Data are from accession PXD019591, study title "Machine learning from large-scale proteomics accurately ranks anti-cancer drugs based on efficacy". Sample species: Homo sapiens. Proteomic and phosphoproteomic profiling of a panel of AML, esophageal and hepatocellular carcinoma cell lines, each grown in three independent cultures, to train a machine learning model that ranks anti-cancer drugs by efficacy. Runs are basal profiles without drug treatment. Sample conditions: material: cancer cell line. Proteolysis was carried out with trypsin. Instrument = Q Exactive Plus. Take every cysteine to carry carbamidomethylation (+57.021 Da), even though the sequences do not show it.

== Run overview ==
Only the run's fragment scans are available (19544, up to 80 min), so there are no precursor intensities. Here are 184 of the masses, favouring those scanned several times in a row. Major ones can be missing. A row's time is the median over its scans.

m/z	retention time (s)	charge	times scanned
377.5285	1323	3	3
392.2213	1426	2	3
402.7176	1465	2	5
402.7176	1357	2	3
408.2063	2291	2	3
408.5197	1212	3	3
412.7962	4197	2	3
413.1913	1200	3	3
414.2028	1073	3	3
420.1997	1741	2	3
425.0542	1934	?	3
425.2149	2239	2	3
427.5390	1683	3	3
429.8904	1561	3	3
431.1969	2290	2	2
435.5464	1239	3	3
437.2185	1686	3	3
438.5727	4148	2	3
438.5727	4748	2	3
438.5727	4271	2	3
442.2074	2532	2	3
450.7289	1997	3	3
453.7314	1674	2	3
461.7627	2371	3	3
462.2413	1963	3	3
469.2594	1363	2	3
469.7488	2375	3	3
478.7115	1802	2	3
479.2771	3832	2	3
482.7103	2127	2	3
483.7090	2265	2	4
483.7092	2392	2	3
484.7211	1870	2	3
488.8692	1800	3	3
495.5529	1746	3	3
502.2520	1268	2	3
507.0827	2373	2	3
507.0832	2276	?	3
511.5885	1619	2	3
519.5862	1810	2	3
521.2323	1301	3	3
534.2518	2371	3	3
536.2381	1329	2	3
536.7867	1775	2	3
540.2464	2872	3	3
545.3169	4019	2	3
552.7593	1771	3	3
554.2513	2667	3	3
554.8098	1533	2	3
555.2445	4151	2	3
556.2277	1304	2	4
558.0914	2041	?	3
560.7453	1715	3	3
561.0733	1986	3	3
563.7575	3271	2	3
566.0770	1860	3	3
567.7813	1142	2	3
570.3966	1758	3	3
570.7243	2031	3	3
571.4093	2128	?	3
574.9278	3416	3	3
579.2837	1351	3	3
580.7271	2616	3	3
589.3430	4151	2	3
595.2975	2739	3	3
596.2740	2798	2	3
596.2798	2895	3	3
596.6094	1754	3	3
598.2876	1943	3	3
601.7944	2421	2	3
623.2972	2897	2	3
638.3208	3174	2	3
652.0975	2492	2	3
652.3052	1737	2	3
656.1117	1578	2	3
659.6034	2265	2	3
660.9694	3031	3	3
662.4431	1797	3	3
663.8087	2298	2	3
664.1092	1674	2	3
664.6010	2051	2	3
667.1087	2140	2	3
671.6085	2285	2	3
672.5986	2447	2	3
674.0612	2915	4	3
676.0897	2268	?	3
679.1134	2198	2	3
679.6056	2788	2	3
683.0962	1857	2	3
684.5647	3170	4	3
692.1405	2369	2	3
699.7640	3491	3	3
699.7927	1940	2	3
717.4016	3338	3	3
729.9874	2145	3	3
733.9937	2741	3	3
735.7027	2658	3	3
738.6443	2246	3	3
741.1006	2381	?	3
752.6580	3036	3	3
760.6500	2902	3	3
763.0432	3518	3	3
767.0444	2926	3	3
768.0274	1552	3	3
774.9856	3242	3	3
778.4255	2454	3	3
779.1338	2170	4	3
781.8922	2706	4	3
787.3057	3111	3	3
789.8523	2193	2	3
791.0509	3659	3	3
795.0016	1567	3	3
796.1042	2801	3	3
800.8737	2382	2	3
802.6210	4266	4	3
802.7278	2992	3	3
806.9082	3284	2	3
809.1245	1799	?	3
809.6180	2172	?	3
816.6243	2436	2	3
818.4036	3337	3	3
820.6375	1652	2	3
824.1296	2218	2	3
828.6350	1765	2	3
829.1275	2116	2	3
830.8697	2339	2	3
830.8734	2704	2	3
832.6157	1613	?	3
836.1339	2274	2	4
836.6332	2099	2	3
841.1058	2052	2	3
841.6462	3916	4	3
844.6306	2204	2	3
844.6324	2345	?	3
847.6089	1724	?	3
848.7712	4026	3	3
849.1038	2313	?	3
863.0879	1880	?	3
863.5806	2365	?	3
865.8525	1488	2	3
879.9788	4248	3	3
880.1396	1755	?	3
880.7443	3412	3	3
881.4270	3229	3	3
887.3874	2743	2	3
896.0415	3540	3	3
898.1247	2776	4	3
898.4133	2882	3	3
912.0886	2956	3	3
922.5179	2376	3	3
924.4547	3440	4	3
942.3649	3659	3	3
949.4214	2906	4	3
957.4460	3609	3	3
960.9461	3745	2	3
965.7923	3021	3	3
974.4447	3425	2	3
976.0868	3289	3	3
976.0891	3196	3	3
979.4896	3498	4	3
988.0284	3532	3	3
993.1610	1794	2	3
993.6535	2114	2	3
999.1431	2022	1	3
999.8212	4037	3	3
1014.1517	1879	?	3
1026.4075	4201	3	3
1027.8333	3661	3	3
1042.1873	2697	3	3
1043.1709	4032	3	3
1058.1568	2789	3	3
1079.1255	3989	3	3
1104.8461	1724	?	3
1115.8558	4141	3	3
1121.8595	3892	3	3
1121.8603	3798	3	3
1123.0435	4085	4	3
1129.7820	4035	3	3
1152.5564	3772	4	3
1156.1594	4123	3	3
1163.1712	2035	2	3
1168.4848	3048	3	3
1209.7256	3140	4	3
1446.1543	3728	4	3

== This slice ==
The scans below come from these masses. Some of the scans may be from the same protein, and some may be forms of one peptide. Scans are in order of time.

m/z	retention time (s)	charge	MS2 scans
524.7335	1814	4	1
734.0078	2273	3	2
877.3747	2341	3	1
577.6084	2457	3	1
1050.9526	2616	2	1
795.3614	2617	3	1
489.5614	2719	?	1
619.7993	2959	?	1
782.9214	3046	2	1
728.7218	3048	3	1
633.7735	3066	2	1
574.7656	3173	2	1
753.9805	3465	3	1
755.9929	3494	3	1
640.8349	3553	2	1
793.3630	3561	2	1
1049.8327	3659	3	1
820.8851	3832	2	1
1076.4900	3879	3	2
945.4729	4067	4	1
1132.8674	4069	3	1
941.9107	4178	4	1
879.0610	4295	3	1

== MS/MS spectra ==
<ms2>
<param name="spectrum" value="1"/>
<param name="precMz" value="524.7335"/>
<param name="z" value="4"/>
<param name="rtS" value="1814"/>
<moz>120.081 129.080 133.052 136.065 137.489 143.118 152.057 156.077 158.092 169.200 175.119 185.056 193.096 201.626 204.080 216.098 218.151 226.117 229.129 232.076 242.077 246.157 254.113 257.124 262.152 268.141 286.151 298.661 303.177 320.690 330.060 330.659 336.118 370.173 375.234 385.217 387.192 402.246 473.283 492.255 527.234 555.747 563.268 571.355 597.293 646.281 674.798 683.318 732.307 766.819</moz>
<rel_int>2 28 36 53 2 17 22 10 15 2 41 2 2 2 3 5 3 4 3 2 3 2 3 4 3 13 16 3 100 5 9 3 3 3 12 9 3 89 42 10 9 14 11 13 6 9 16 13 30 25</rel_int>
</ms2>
Peak labels: [(175.12, "y1"), (246.16, "y2"), (303.18, "y3"), (402.25, "y4"), (201.63, "y4²⁺"), (473.28, "y5"), (257.12, "b3"), (646.28, "b12²⁺"), (674.80, "b13²⁺"), (732.31, "b14²⁺"), (158.09, "y1-NH3"), (286.15, "y3-NH3"), (385.22, "y4-NH3"), (387.19, "b8-H3PO4²⁺"), (527.23, "b10-H2O²⁺"), (555.75, "b11-H2O²⁺"), (597.29, "b12-H3PO4²⁺"), (683.32, "b14-H3PO4²⁺"), (229.13, "a3"), (204.08, "int CA-CO"), (226.12, "int QP"), (232.08, "int CA"), (336.12, "int YGD")]
Top hit: GAQPGRHS[Phospho]VTGYGDCAVGAR (prob. 0.85) or GAQPGRHSVT[Phospho]GYGDCAVGAR (prob. 0.10)
Same sequence; the site is what is uncertain.
From: LIM domain-containing protein ajuba (AJUBA, Q96IF1)

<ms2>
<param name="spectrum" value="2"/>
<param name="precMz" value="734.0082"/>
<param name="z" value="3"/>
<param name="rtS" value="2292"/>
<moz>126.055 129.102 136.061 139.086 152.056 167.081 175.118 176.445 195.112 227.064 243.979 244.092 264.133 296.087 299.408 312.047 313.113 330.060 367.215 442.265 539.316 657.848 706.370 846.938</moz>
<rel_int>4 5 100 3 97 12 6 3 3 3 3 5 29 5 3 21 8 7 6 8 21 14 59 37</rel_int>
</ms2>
Peak labels: [(442.27, "y4"), (539.32, "y5"), (367.22, "y7²⁺"), (657.85, "y12²⁺"), (706.37, "y13²⁺"), (846.94, "y16²⁺"), (244.09, "b2"), (129.10, "y1-H2O"), (227.06, "b2-NH3"), (313.11, "b3-H3PO4")]
Top hit: DQS[Phospho]PPPSPPPSYHPPPPPTK (prob. 0.90)
From: NHS-like protein 3 (NHSL3, Q9P206)

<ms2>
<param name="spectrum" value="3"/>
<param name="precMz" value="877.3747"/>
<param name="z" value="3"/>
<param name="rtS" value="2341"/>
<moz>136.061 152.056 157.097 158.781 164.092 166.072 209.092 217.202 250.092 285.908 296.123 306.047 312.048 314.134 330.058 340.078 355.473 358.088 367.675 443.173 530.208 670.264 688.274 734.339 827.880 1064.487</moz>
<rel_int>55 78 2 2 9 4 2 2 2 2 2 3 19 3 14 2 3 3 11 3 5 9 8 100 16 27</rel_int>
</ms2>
Peak labels: [(734.34, "y8"), (367.68, "y8²⁺"), (1064.49, "y12"), (530.21, "b5"), (688.27, "b7"), (670.26, "b7-H2O"), (157.10, "a2"), (296.12, "int PSE-H2O"), (314.13, "int PSE"), (443.17, "int PSEE")]
Top hit: SPSEESAPTTS[Phospho]PESVSGSVPSSGSSGR (prob. 0.35) or SPSEESAPTTSPES[Phospho]VSGSVPSSGSSGR (prob. 0.10) or SPSEESAPTT[Phospho]SPESVSGSVPSSGSSGR (prob. 0.05)
Same sequence; the site is what is uncertain.
From: UV excision repair protein RAD23 homolog A (RAD23A, P54725), if the peptide is right

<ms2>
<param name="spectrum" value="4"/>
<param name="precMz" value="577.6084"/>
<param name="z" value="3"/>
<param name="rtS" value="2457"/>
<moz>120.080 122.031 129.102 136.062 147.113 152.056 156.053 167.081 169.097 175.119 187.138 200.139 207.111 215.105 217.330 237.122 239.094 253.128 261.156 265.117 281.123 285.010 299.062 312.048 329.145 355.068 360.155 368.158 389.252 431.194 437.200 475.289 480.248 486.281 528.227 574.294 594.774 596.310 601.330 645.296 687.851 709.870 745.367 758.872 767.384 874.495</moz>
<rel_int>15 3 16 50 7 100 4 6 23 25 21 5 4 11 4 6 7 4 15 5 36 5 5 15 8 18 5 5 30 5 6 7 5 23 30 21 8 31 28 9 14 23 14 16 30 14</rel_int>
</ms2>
Peak labels: [(175.12, "y1"), (389.25, "y3"), (601.33, "y5"), (594.77, "y9²⁺"), (645.30, "y10²⁺"), (215.11, "b2"), (329.15, "b3"), (596.31, "y10-H3PO4²⁺"), (709.87, "y12-H3PO4²⁺"), (767.38, "y13-H3PO4²⁺")]
Top hit: VDNLTYRTS[Phospho]PDTLR (prob. 0.85) or VDNLTYRT[Phospho]SPDTLR (prob. 0.10)
Same sequence; the site is what is uncertain.
From: Serine/arginine-rich splicing factor 2 (SRSF2, Q01130)

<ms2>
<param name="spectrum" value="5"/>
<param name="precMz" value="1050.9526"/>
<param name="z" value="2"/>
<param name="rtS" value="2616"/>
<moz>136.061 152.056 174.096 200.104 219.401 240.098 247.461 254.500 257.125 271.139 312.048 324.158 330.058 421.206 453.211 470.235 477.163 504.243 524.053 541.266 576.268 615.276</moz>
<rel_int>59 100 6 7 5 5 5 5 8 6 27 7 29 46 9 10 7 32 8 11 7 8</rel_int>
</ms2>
Peak labels: [(324.16, "y3"), (421.21, "y4"), (271.14, "b3"), (470.24, "b5"), (541.27, "b6"), (504.24, "y5-H3PO4"), (453.21, "b5-NH3")]
Top hit: AAQQAASSSGQGQQAQT[Phospho]PTGF (prob. 0.60) or AAQQAASS[Phospho]SGQGQQAQTPTGF (prob. 0.10) or AAQQAASSS[Phospho]GQGQQAQTPTGF (prob. 0.10) or AAQQAAS[Phospho]SSGQGQQAQTPTGF (prob. 0.10)
Same sequence; the site is what is uncertain.
From: Isoform 3 of Casein kinase I isoform alpha (CSNK1A1, P48729-3)

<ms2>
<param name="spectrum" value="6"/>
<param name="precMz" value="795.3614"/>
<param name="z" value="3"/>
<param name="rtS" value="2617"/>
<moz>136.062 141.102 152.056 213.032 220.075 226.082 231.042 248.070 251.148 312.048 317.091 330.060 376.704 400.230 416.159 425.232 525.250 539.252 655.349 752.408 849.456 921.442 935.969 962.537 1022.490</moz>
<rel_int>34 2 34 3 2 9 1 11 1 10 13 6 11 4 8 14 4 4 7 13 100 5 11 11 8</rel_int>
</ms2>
Peak labels: [(400.23, "y4"), (655.35, "y7"), (752.41, "y8"), (376.70, "y8²⁺"), (849.46, "y9"), (425.23, "y9²⁺"), (962.54, "y10"), (935.97, "y19²⁺"), (248.07, "b2"), (317.09, "b3-H3PO4"), (416.16, "b4-H3PO4"), (220.08, "a2"), (251.15, "int HL")]
Top hit: SCS[Phospho]VTDAVAEQGHLPPPSAPAGR (prob. 0.85)
From: E3 ubiquitin-protein ligase NEDD4-like (NEDD4L, Q96PU5)

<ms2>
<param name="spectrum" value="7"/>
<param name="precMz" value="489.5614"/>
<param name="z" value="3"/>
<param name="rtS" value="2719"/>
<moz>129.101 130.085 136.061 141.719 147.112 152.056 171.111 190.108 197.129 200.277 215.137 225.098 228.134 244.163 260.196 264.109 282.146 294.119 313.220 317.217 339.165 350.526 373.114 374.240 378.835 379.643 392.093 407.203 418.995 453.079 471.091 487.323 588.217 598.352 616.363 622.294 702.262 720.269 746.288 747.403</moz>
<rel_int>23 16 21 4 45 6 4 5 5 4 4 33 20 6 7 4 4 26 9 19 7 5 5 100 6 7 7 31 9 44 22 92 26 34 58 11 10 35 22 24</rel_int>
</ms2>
Peak labels: [(147.11, "y1"), (260.20, "y2"), (317.22, "y3"), (374.24, "y4"), (487.32, "y5"), (244.16, "y5²⁺"), (616.36, "y6"), (747.40, "y7"), (225.10, "b2"), (392.09, "b3"), (720.27, "b6"), (129.10, "y1-H2O"), (130.09, "y1-NH3"), (598.35, "y6-H2O"), (294.12, "b3-H3PO4"), (407.20, "b4-H3PO4"), (588.22, "b5-H2O"), (622.29, "b6-H3PO4"), (702.26, "b6-H2O"), (171.11, "int IG"), (197.13, "int IT-H2O"), (215.14, "int IT"), (228.13, "int IGG")]
Top hit: SHS[Phospho]ITNMEIGGLK (prob. 0.95)
From: Erbin (ERBIN, Q96RT1)

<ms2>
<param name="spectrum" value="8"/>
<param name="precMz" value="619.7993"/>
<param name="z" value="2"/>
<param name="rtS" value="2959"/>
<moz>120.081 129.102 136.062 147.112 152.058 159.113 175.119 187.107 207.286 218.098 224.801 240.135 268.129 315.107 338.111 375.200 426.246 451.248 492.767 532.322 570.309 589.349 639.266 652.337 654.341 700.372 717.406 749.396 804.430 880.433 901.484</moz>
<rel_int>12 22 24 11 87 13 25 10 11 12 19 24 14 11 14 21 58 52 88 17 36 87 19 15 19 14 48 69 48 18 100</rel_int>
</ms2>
Peak labels: [(175.12, "y1"), (532.32, "y4"), (589.35, "y5"), (717.41, "y6"), (804.43, "y7"), (901.48, "y8"), (451.25, "y8²⁺"), (338.11, "b3"), (700.37, "y6-NH3"), (492.77, "y9-H3PO4²⁺"), (240.14, "b3-H3PO4"), (129.10, "a2"), (120.08, "Imm-F")]
Top hit: VGT[Phospho]PSQGPFLR (prob. 0.99)
From: Protein KIBRA (WWC1, Q8IX03)

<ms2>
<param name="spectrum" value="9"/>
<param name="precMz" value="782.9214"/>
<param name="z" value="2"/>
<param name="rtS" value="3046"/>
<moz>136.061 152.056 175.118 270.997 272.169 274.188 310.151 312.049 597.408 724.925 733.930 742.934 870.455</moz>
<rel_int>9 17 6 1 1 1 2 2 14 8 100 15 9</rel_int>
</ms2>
Peak labels: [(175.12, "y1"), (274.19, "y2"), (597.41, "y5"), (870.46, "b8-H3PO4"), (310.15, "a3"), (733.93, "precursor-H3PO4²⁺")]
Top hit: [Acetyl]-ASHLRPPS[Phospho]PLLVR (prob. 0.85)
From: E3 ubiquitin-protein ligase DTX3L (DTX3L, Q8TDB6)

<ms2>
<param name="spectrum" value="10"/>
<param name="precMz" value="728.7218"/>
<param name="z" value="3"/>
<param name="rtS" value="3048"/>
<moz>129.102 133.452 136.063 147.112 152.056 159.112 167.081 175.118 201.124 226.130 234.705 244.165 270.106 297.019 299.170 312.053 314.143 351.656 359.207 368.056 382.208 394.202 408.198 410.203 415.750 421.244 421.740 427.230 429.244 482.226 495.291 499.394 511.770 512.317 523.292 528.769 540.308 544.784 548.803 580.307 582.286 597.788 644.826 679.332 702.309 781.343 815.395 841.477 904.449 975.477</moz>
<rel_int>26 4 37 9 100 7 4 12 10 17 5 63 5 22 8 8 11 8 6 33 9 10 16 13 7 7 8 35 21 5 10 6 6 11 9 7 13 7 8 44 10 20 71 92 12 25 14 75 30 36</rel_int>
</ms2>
Peak labels: [(147.11, "y1"), (841.48, "y7"), (421.24, "y7²⁺"), (702.31, "b5"), (351.66, "b5²⁺"), (815.40, "b6"), (408.20, "b6²⁺"), (528.77, "b8²⁺"), (129.10, "y1-H2O"), (359.21, "b6-H3PO4²⁺"), (415.75, "b7-H3PO4²⁺"), (523.29, "b9-H3PO4²⁺")]
Top hit: RQS[Phospho]HLLLQSSIPDQQLLK (prob. 0.90)
From: Shootin-1 (SHTN1, A0MZ66)

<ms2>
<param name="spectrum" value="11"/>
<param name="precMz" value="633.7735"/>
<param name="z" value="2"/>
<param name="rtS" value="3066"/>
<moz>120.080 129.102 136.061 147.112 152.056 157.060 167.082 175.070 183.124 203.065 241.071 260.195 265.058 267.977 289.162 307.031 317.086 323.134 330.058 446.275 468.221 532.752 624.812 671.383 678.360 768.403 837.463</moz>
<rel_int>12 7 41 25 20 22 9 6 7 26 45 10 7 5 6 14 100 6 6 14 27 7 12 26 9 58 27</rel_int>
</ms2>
Peak labels: [(147.11, "y1"), (260.20, "y2"), (446.28, "y3"), (671.38, "y5"), (468.22, "y7²⁺"), (203.07, "b2"), (129.10, "y1-H2O"), (837.46, "y7-H3PO4"), (175.07, "a2")]
Top hit: SDEPS[Phospho]PQWLK (prob. 0.99)
From: Uncharacterized protein KIAA1671 (KIAA1671, Q9BY89)

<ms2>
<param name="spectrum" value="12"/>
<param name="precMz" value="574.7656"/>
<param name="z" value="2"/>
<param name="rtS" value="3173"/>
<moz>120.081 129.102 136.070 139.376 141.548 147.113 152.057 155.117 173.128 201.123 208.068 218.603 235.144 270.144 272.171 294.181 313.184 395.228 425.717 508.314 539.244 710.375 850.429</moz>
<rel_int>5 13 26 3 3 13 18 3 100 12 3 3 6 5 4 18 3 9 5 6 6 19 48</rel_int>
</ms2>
Peak labels: [(147.11, "y1"), (294.18, "y2"), (395.23, "y3"), (508.31, "y4"), (710.38, "y6"), (201.12, "b2"), (129.10, "y1-H2O"), (850.43, "y8-H3PO4"), (425.72, "y8-H3PO4²⁺"), (270.14, "b3-H3PO4"), (173.13, "a2"), (120.08, "Imm-F")]
Top hit: SIS[Phospho]ASDLTFK (prob. 0.98)
From: Coiled-coil domain-containing protein 18 (CCDC18, Q5T9S5)

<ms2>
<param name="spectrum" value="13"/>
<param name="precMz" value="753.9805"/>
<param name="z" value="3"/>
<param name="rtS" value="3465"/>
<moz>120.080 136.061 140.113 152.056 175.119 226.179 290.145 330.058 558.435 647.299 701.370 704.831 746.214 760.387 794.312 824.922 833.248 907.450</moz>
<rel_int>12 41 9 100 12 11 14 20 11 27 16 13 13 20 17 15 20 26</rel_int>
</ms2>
Peak labels: [(175.12, "y1"), (290.15, "y2"), (647.30, "y5"), (760.39, "y6"), (907.45, "y7"), (746.21, "b6-H2O"), (833.25, "b7-H2O"), (120.08, "Imm-F")]
Top hit: HNS[Phospho]ESESVPSSMFILEDDR with an M+1 precursor (prob. 0.45) or HNSES[Phospho]ESVPSSMFILEDDR with an M+1 precursor (prob. 0.25) or HNSESES[Phospho]VPSSMFILEDDR with an M+1 precursor (prob. 0.10)
Same sequence; the site is what is uncertain.
From: Rapamycin-insensitive companion of mTOR (RICTOR, Q6R327)

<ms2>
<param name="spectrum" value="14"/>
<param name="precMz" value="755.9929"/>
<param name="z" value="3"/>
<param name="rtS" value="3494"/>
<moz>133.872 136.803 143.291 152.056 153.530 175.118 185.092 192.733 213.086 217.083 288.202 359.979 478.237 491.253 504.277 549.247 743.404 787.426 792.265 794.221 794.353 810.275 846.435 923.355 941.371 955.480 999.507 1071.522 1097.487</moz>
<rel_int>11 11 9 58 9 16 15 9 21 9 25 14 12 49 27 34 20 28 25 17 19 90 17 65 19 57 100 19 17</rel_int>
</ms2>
Peak labels: [(175.12, "y1"), (288.20, "y2"), (504.28, "y4"), (1097.49, "y9"), (549.25, "y9²⁺"), (941.37, "b9"), (787.43, "y7-H3PO4"), (999.51, "y9-H3PO4"), (810.28, "b8-H2O"), (923.36, "b9-H2O"), (185.09, "int DP-CO"), (213.09, "int DP"), (217.08, "int DT")]
Top hit: RGS[Phospho]GDTSSLIDPDTS[Phospho]LSELR (prob. 0.25) or RGSGDT[Phospho]SSLIDPDTS[Phospho]LSELR (prob. 0.15) or RGS[Phospho]GDTSSLIDPDT[Phospho]SLSELR (prob. 0.15) or RGSGDT[Phospho]SSLIDPDT[Phospho]SLSELR (prob. 0.10)
Same sequence; the site is what is uncertain.
From: Leucine-rich repeat flightless-interacting protein 2 (LRRFIP2, Q9Y608), if the peptide is right

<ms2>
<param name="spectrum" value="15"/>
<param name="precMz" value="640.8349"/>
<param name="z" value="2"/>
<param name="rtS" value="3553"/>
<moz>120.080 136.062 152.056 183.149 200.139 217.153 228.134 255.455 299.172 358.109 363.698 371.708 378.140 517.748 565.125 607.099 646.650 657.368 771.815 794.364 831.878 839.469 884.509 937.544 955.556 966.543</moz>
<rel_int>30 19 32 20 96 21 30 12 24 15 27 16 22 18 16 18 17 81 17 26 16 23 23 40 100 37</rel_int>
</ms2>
Peak labels: [(217.15, "y2"), (228.13, "b2"), (299.17, "b3"), (884.51, "y8-H3PO4"), (955.56, "y9-H3PO4"), (966.54, "b9-H3PO4"), (200.14, "a2")]
Top hit: NLALSRES[Phospho]LVV (prob. 0.65) or NLALS[Phospho]RESLVV (prob. 0.25)
Same sequence; the site is what is uncertain.
From: Lipolysis-stimulated lipoprotein receptor (LSR, Q86X29)

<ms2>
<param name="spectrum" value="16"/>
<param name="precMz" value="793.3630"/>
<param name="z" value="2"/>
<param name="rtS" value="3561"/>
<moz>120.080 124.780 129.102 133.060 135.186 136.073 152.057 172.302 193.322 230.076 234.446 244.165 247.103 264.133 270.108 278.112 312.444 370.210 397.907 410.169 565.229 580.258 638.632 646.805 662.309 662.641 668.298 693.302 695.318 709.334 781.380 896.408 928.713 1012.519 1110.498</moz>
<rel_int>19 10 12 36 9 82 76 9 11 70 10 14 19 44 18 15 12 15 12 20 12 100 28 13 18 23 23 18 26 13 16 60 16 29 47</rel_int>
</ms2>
Peak labels: [(244.17, "y2"), (668.30, "y6"), (781.38, "y7"), (896.41, "y8"), (1110.50, "y10"), (693.30, "y12²⁺"), (129.10, "y1-H2O"), (370.21, "y4-H3PO4"), (1012.52, "y10-H3PO4")]
Top hit: ISM[Oxidation]QDVDLSLGS[Phospho]PK (prob. 0.95)
From: Neuroblast differentiation-associated protein AHNAK (AHNAK, Q09666)

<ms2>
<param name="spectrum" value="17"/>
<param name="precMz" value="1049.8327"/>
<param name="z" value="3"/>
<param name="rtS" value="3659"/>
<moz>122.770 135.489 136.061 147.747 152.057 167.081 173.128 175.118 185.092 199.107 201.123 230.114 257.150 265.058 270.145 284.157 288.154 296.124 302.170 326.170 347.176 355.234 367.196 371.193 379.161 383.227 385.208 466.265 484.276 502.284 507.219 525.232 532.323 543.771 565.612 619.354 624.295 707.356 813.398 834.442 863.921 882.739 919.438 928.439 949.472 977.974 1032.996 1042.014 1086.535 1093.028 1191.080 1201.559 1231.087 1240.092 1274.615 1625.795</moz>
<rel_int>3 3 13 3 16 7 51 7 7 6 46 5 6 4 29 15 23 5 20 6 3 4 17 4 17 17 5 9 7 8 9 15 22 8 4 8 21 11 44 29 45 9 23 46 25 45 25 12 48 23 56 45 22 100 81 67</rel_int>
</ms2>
Peak labels: [(175.12, "y1"), (532.32, "y4"), (619.35, "y5"), (834.44, "y7"), (949.47, "y8"), (1086.54, "y9"), (543.77, "y9²⁺"), (1201.56, "y10"), (707.36, "y12²⁺"), (1625.80, "y14"), (813.40, "y14²⁺"), (863.92, "y15²⁺"), (928.44, "y16²⁺"), (977.97, "y17²⁺"), (1042.01, "y18²⁺"), (201.12, "b2"), (288.15, "b3"), (502.28, "b5"), (919.44, "y16-H2O²⁺"), (1033.00, "y18-H2O²⁺"), (270.15, "b3-H2O"), (383.23, "b4-H2O"), (484.28, "b5-H2O"), (1274.62, "b12-H2O"), (173.13, "a2"), (167.08, "int SP-H2O"), (185.09, "int SP"), (199.11, "int TP"), (230.11, "int TQ"), (265.06, "int PS[Phospho]"), (284.16, "int SLT-H2O"), (302.17, "int SLT"), (326.17, "int PDL")]
Top hit: TVSLTPS[Phospho]PTTQVETPDLVDHDNTSPLFR (prob. 0.90) or TVSLTPSPT[Phospho]TQVETPDLVDHDNTSPLFR (prob. 0.05)
Same sequence; the site is what is uncertain.
From: Tyrosine-protein phosphatase non-receptor type 12 (PTPN12, Q05209)

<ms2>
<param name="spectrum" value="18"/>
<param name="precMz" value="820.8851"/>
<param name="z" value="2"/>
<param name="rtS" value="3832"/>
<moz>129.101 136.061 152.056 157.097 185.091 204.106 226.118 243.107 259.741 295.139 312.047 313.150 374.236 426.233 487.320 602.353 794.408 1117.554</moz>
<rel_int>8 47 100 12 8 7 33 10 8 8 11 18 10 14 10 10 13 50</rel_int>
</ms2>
Peak labels: [(374.24, "y3"), (487.32, "y4"), (602.35, "y5"), (185.09, "b2"), (313.15, "b3"), (426.23, "b4"), (129.10, "y1-H2O"), (1117.55, "y10-H3PO4"), (295.14, "b3-H2O"), (157.10, "a2")]
Top hit: SPQISMS[Phospho]DIDLNLK (prob. 0.60) or SPQIS[Phospho]MSDIDLNLK (prob. 0.30)
Same sequence; the site is what is uncertain.
From: Neuroblast differentiation-associated protein AHNAK (AHNAK, Q09666)

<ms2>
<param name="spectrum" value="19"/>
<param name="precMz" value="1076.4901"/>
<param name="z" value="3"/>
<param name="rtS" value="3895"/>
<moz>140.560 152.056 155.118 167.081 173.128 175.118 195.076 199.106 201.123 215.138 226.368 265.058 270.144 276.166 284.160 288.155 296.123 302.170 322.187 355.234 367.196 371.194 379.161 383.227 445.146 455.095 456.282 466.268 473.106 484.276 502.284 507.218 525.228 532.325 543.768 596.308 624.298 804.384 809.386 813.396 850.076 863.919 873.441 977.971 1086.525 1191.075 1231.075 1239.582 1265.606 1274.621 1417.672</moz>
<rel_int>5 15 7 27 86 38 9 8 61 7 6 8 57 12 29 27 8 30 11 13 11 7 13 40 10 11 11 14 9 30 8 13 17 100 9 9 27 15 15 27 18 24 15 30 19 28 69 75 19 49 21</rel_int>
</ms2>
Peak labels: [(175.12, "y1"), (322.19, "y2"), (532.33, "y4"), (1086.53, "y9"), (543.77, "y9²⁺"), (813.40, "y14²⁺"), (863.92, "y15²⁺"), (977.97, "y17²⁺"), (201.12, "b2"), (288.16, "b3"), (804.38, "y14-H2O²⁺"), (270.14, "b3-H2O"), (383.23, "b4-H2O"), (484.28, "b5-H3PO4"), (173.13, "a2"), (199.11, "int PT"), (265.06, "int PS[Phospho]")]
Top hit: TVSLT[Phospho]PS[Phospho]PTTQVETPDLVDHDNTSPLFR (prob. 0.30) or TVSLTPS[Phospho]PT[Phospho]TQVETPDLVDHDNTSPLFR (prob. 0.25) or TVSLTPS[Phospho]PTT[Phospho]QVETPDLVDHDNTSPLFR (prob. 0.20)
Same sequence; the site is what is uncertain.
From: Tyrosine-protein phosphatase non-receptor type 12 (PTPN12, Q05209), if the peptide is right

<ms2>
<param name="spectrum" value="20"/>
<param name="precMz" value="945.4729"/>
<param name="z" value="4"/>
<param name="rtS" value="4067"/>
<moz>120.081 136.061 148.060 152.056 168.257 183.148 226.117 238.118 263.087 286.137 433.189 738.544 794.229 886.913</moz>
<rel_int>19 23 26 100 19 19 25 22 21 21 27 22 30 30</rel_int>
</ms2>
Peak labels: [(148.06, "y1"), (263.09, "y2"), (433.19, "y4"), (886.91, "b17²⁺"), (286.14, "int LGD")]
Top hit: LSAAPCIRPSSS[Phospho]PPTVAPASASLPQPILSNQGILGDE (prob. 0.25) or LSAAPCIRPSSSPPTVAPASASLPQPILS[Phospho]NQGILGDE (prob. 0.05) or LSAAPCIRPSSSPPTVAPASAS[Phospho]LPQPILSNQGILGDE (prob. 0.05) or LSAAPCIRPSSSPPTVAPAS[Phospho]ASLPQPILSNQGILGDE (prob. 0.05)
Same sequence; the site is what is uncertain.
From: Isoform 4 of Nischarin (NISCH, Q9Y2I1-4), if the peptide is right

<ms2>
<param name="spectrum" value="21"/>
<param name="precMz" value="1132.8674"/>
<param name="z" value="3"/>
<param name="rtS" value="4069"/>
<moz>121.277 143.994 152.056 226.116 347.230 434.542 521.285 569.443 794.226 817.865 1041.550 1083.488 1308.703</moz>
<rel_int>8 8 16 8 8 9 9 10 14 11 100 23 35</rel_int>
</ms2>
Peak labels: [(1041.55, "y10"), (521.29, "y10²⁺"), (1308.70, "y13")]
Top hit: S[Phospho]PSAGILRT[Phospho]PIQVESS[Phospho]PQPGLPAGEQLEGLK (prob. 0.20) or S[Phospho]PSAGILRTPIQVES[Phospho]S[Phospho]PQPGLPAGEQLEGLK (prob. 0.10) or S[Phospho]PS[Phospho]AGILRTPIQVESS[Phospho]PQPGLPAGEQLEGLK (prob. 0.10)
Same sequence; the site is what is uncertain.
From: Cell division cycle-associated protein 3 (CDCA3, Q99618), if the peptide is right

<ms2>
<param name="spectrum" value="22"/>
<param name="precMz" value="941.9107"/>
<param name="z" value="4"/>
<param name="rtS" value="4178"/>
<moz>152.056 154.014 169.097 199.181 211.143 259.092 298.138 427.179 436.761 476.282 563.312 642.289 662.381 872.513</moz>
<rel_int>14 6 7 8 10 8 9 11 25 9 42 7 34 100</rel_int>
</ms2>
Peak labels: [(476.28, "y4"), (563.31, "y5"), (662.38, "y6"), (872.51, "y8"), (436.76, "y8²⁺"), (199.18, "a2"), (169.10, "int PA"), (211.14, "int PL"), (259.09, "int EE"), (298.14, "int EPA"), (427.18, "int EPAE")]
Top hit: LIS[Phospho]DFEDTDGEGGAYTDNELDEPAEEPLVSSITR (prob. 0.20) or LISDFEDTDGEGGAY[Phospho]TDNELDEPAEEPLVSSITR (prob. 0.20) or LISDFEDT[Phospho]DGEGGAYTDNELDEPAEEPLVSSITR (prob. 0.10) or LISDFEDTDGEGGAYT[Phospho]DNELDEPAEEPLVSSITR (prob. 0.10)
Same sequence; the site is what is uncertain.
From: Tight junction protein 2 (TJP2, Q9UDY2), if the peptide is right

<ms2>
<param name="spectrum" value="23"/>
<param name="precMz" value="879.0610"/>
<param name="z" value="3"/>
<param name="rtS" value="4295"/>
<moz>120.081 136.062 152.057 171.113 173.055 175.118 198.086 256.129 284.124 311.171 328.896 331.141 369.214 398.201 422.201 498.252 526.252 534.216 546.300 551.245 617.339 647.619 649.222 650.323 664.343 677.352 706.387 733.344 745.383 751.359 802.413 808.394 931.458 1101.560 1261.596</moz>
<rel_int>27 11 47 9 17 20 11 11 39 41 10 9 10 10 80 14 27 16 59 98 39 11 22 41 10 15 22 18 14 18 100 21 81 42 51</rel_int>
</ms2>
Peak labels: [(175.12, "y1"), (546.30, "y5"), (617.34, "y6"), (745.38, "y7"), (802.41, "y8"), (931.46, "y9"), (1101.56, "y11"), (1261.60, "y12"), (649.22, "b5"), (422.20, "b4-H3PO4"), (551.25, "b5-H3PO4"), (650.32, "b6-H3PO4"), (751.36, "b7-H3PO4"), (171.11, "int GL"), (284.12, "int PAD"), (331.14, "int CGL"), (369.21, "int VTPA"), (526.25, "int PADLE")]
Top hit: [Gln->pyro-Glu]-QLS[Phospho]QEVTPADLECGLEGQAGSVQR (prob. 0.98)
From: Uncharacterized protein KIAA1671 (KIAA1671, Q9BY89)

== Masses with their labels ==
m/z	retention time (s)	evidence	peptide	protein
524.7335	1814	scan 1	GAQPGRHS[Phospho]VTGYGDCAVGAR (site uncertain)	AJUBA
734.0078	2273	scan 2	DQS[Phospho]PPPSPPPSYHPPPPPTK	NHSL3
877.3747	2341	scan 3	SPSEESAPTTS[Phospho]PESVSGSVPSSGSSGR (only a guess)	RAD23A, if the peptide is right
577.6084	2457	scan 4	VDNLTYRTS[Phospho]PDTLR (site uncertain)	SRSF2
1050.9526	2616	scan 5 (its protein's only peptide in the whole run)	AAQQAASSSGQGQQAQT[Phospho]PTGF (site uncertain)	CSNK1A1 (rests on one peptide)
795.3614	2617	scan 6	SCS[Phospho]VTDAVAEQGHLPPPSAPAGR	NEDD4L
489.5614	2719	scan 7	SHS[Phospho]ITNMEIGGLK	ERBIN
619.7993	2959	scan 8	VGT[Phospho]PSQGPFLR	WWC1
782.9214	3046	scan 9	[Acetyl]-ASHLRPPS[Phospho]PLLVR	DTX3L
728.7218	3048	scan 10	RQS[Phospho]HLLLQSSIPDQQLLK	SHTN1
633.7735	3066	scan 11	SDEPS[Phospho]PQWLK	KIAA1671
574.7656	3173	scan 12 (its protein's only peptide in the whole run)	SIS[Phospho]ASDLTFK	CCDC18 (rests on one peptide)
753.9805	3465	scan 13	HNS[Phospho]ESESVPSSMFILEDDR with an M+1 precursor (site uncertain)	RICTOR
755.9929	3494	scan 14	RGS[Phospho]GDTSSLIDPDTS[Phospho]LSELR (only a guess)	LRRFIP2, if the peptide is right
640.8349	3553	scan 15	NLALSRES[Phospho]LVV (site uncertain)	LSR
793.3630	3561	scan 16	ISM[Oxidation]QDVDLSLGS[Phospho]PK	AHNAK
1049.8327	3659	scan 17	TVSLTPS[Phospho]PTTQVETPDLVDHDNTSPLFR (site uncertain)	PTPN12
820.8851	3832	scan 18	SPQISMS[Phospho]DIDLNLK (site uncertain)	AHNAK
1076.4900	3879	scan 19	TVSLT[Phospho]PS[Phospho]PTTQVETPDLVDHDNTSPLFR (only a guess)	PTPN12, if the peptide is right
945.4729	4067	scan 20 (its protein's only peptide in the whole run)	LSAAPCIRPSSS[Phospho]PPTVAPASASLPQPILSNQGILGDE (only a guess)	NISCH, if the peptide is right (rests on one peptide)
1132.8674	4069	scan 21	S[Phospho]PSAGILRT[Phospho]PIQVESS[Phospho]PQPGLPAGEQLEGLK (only a guess)	CDCA3, if the peptide is right
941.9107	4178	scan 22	LIS[Phospho]DFEDTDGEGGAYTDNELDEPAEEPLVSSITR (only a guess)	TJP2, if the peptide is right
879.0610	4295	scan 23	[Gln->pyro-Glu]-QLS[Phospho]QEVTPADLECGLEGQAGSVQR	KIAA1671

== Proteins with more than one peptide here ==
- Scans 11 and 23: 2 peptides of Uncharacterized protein KIAA1671 (KIAA1671, Q9BY89). These scans cover residues 772-795 and 1782-1791 of its 1806 residues.
- Scans 16 and 18: 2 peptides of Neuroblast differentiation-associated protein AHNAK (AHNAK, Q09666). These scans cover residues 500-513 and 4516-4529 of its 5890 residues.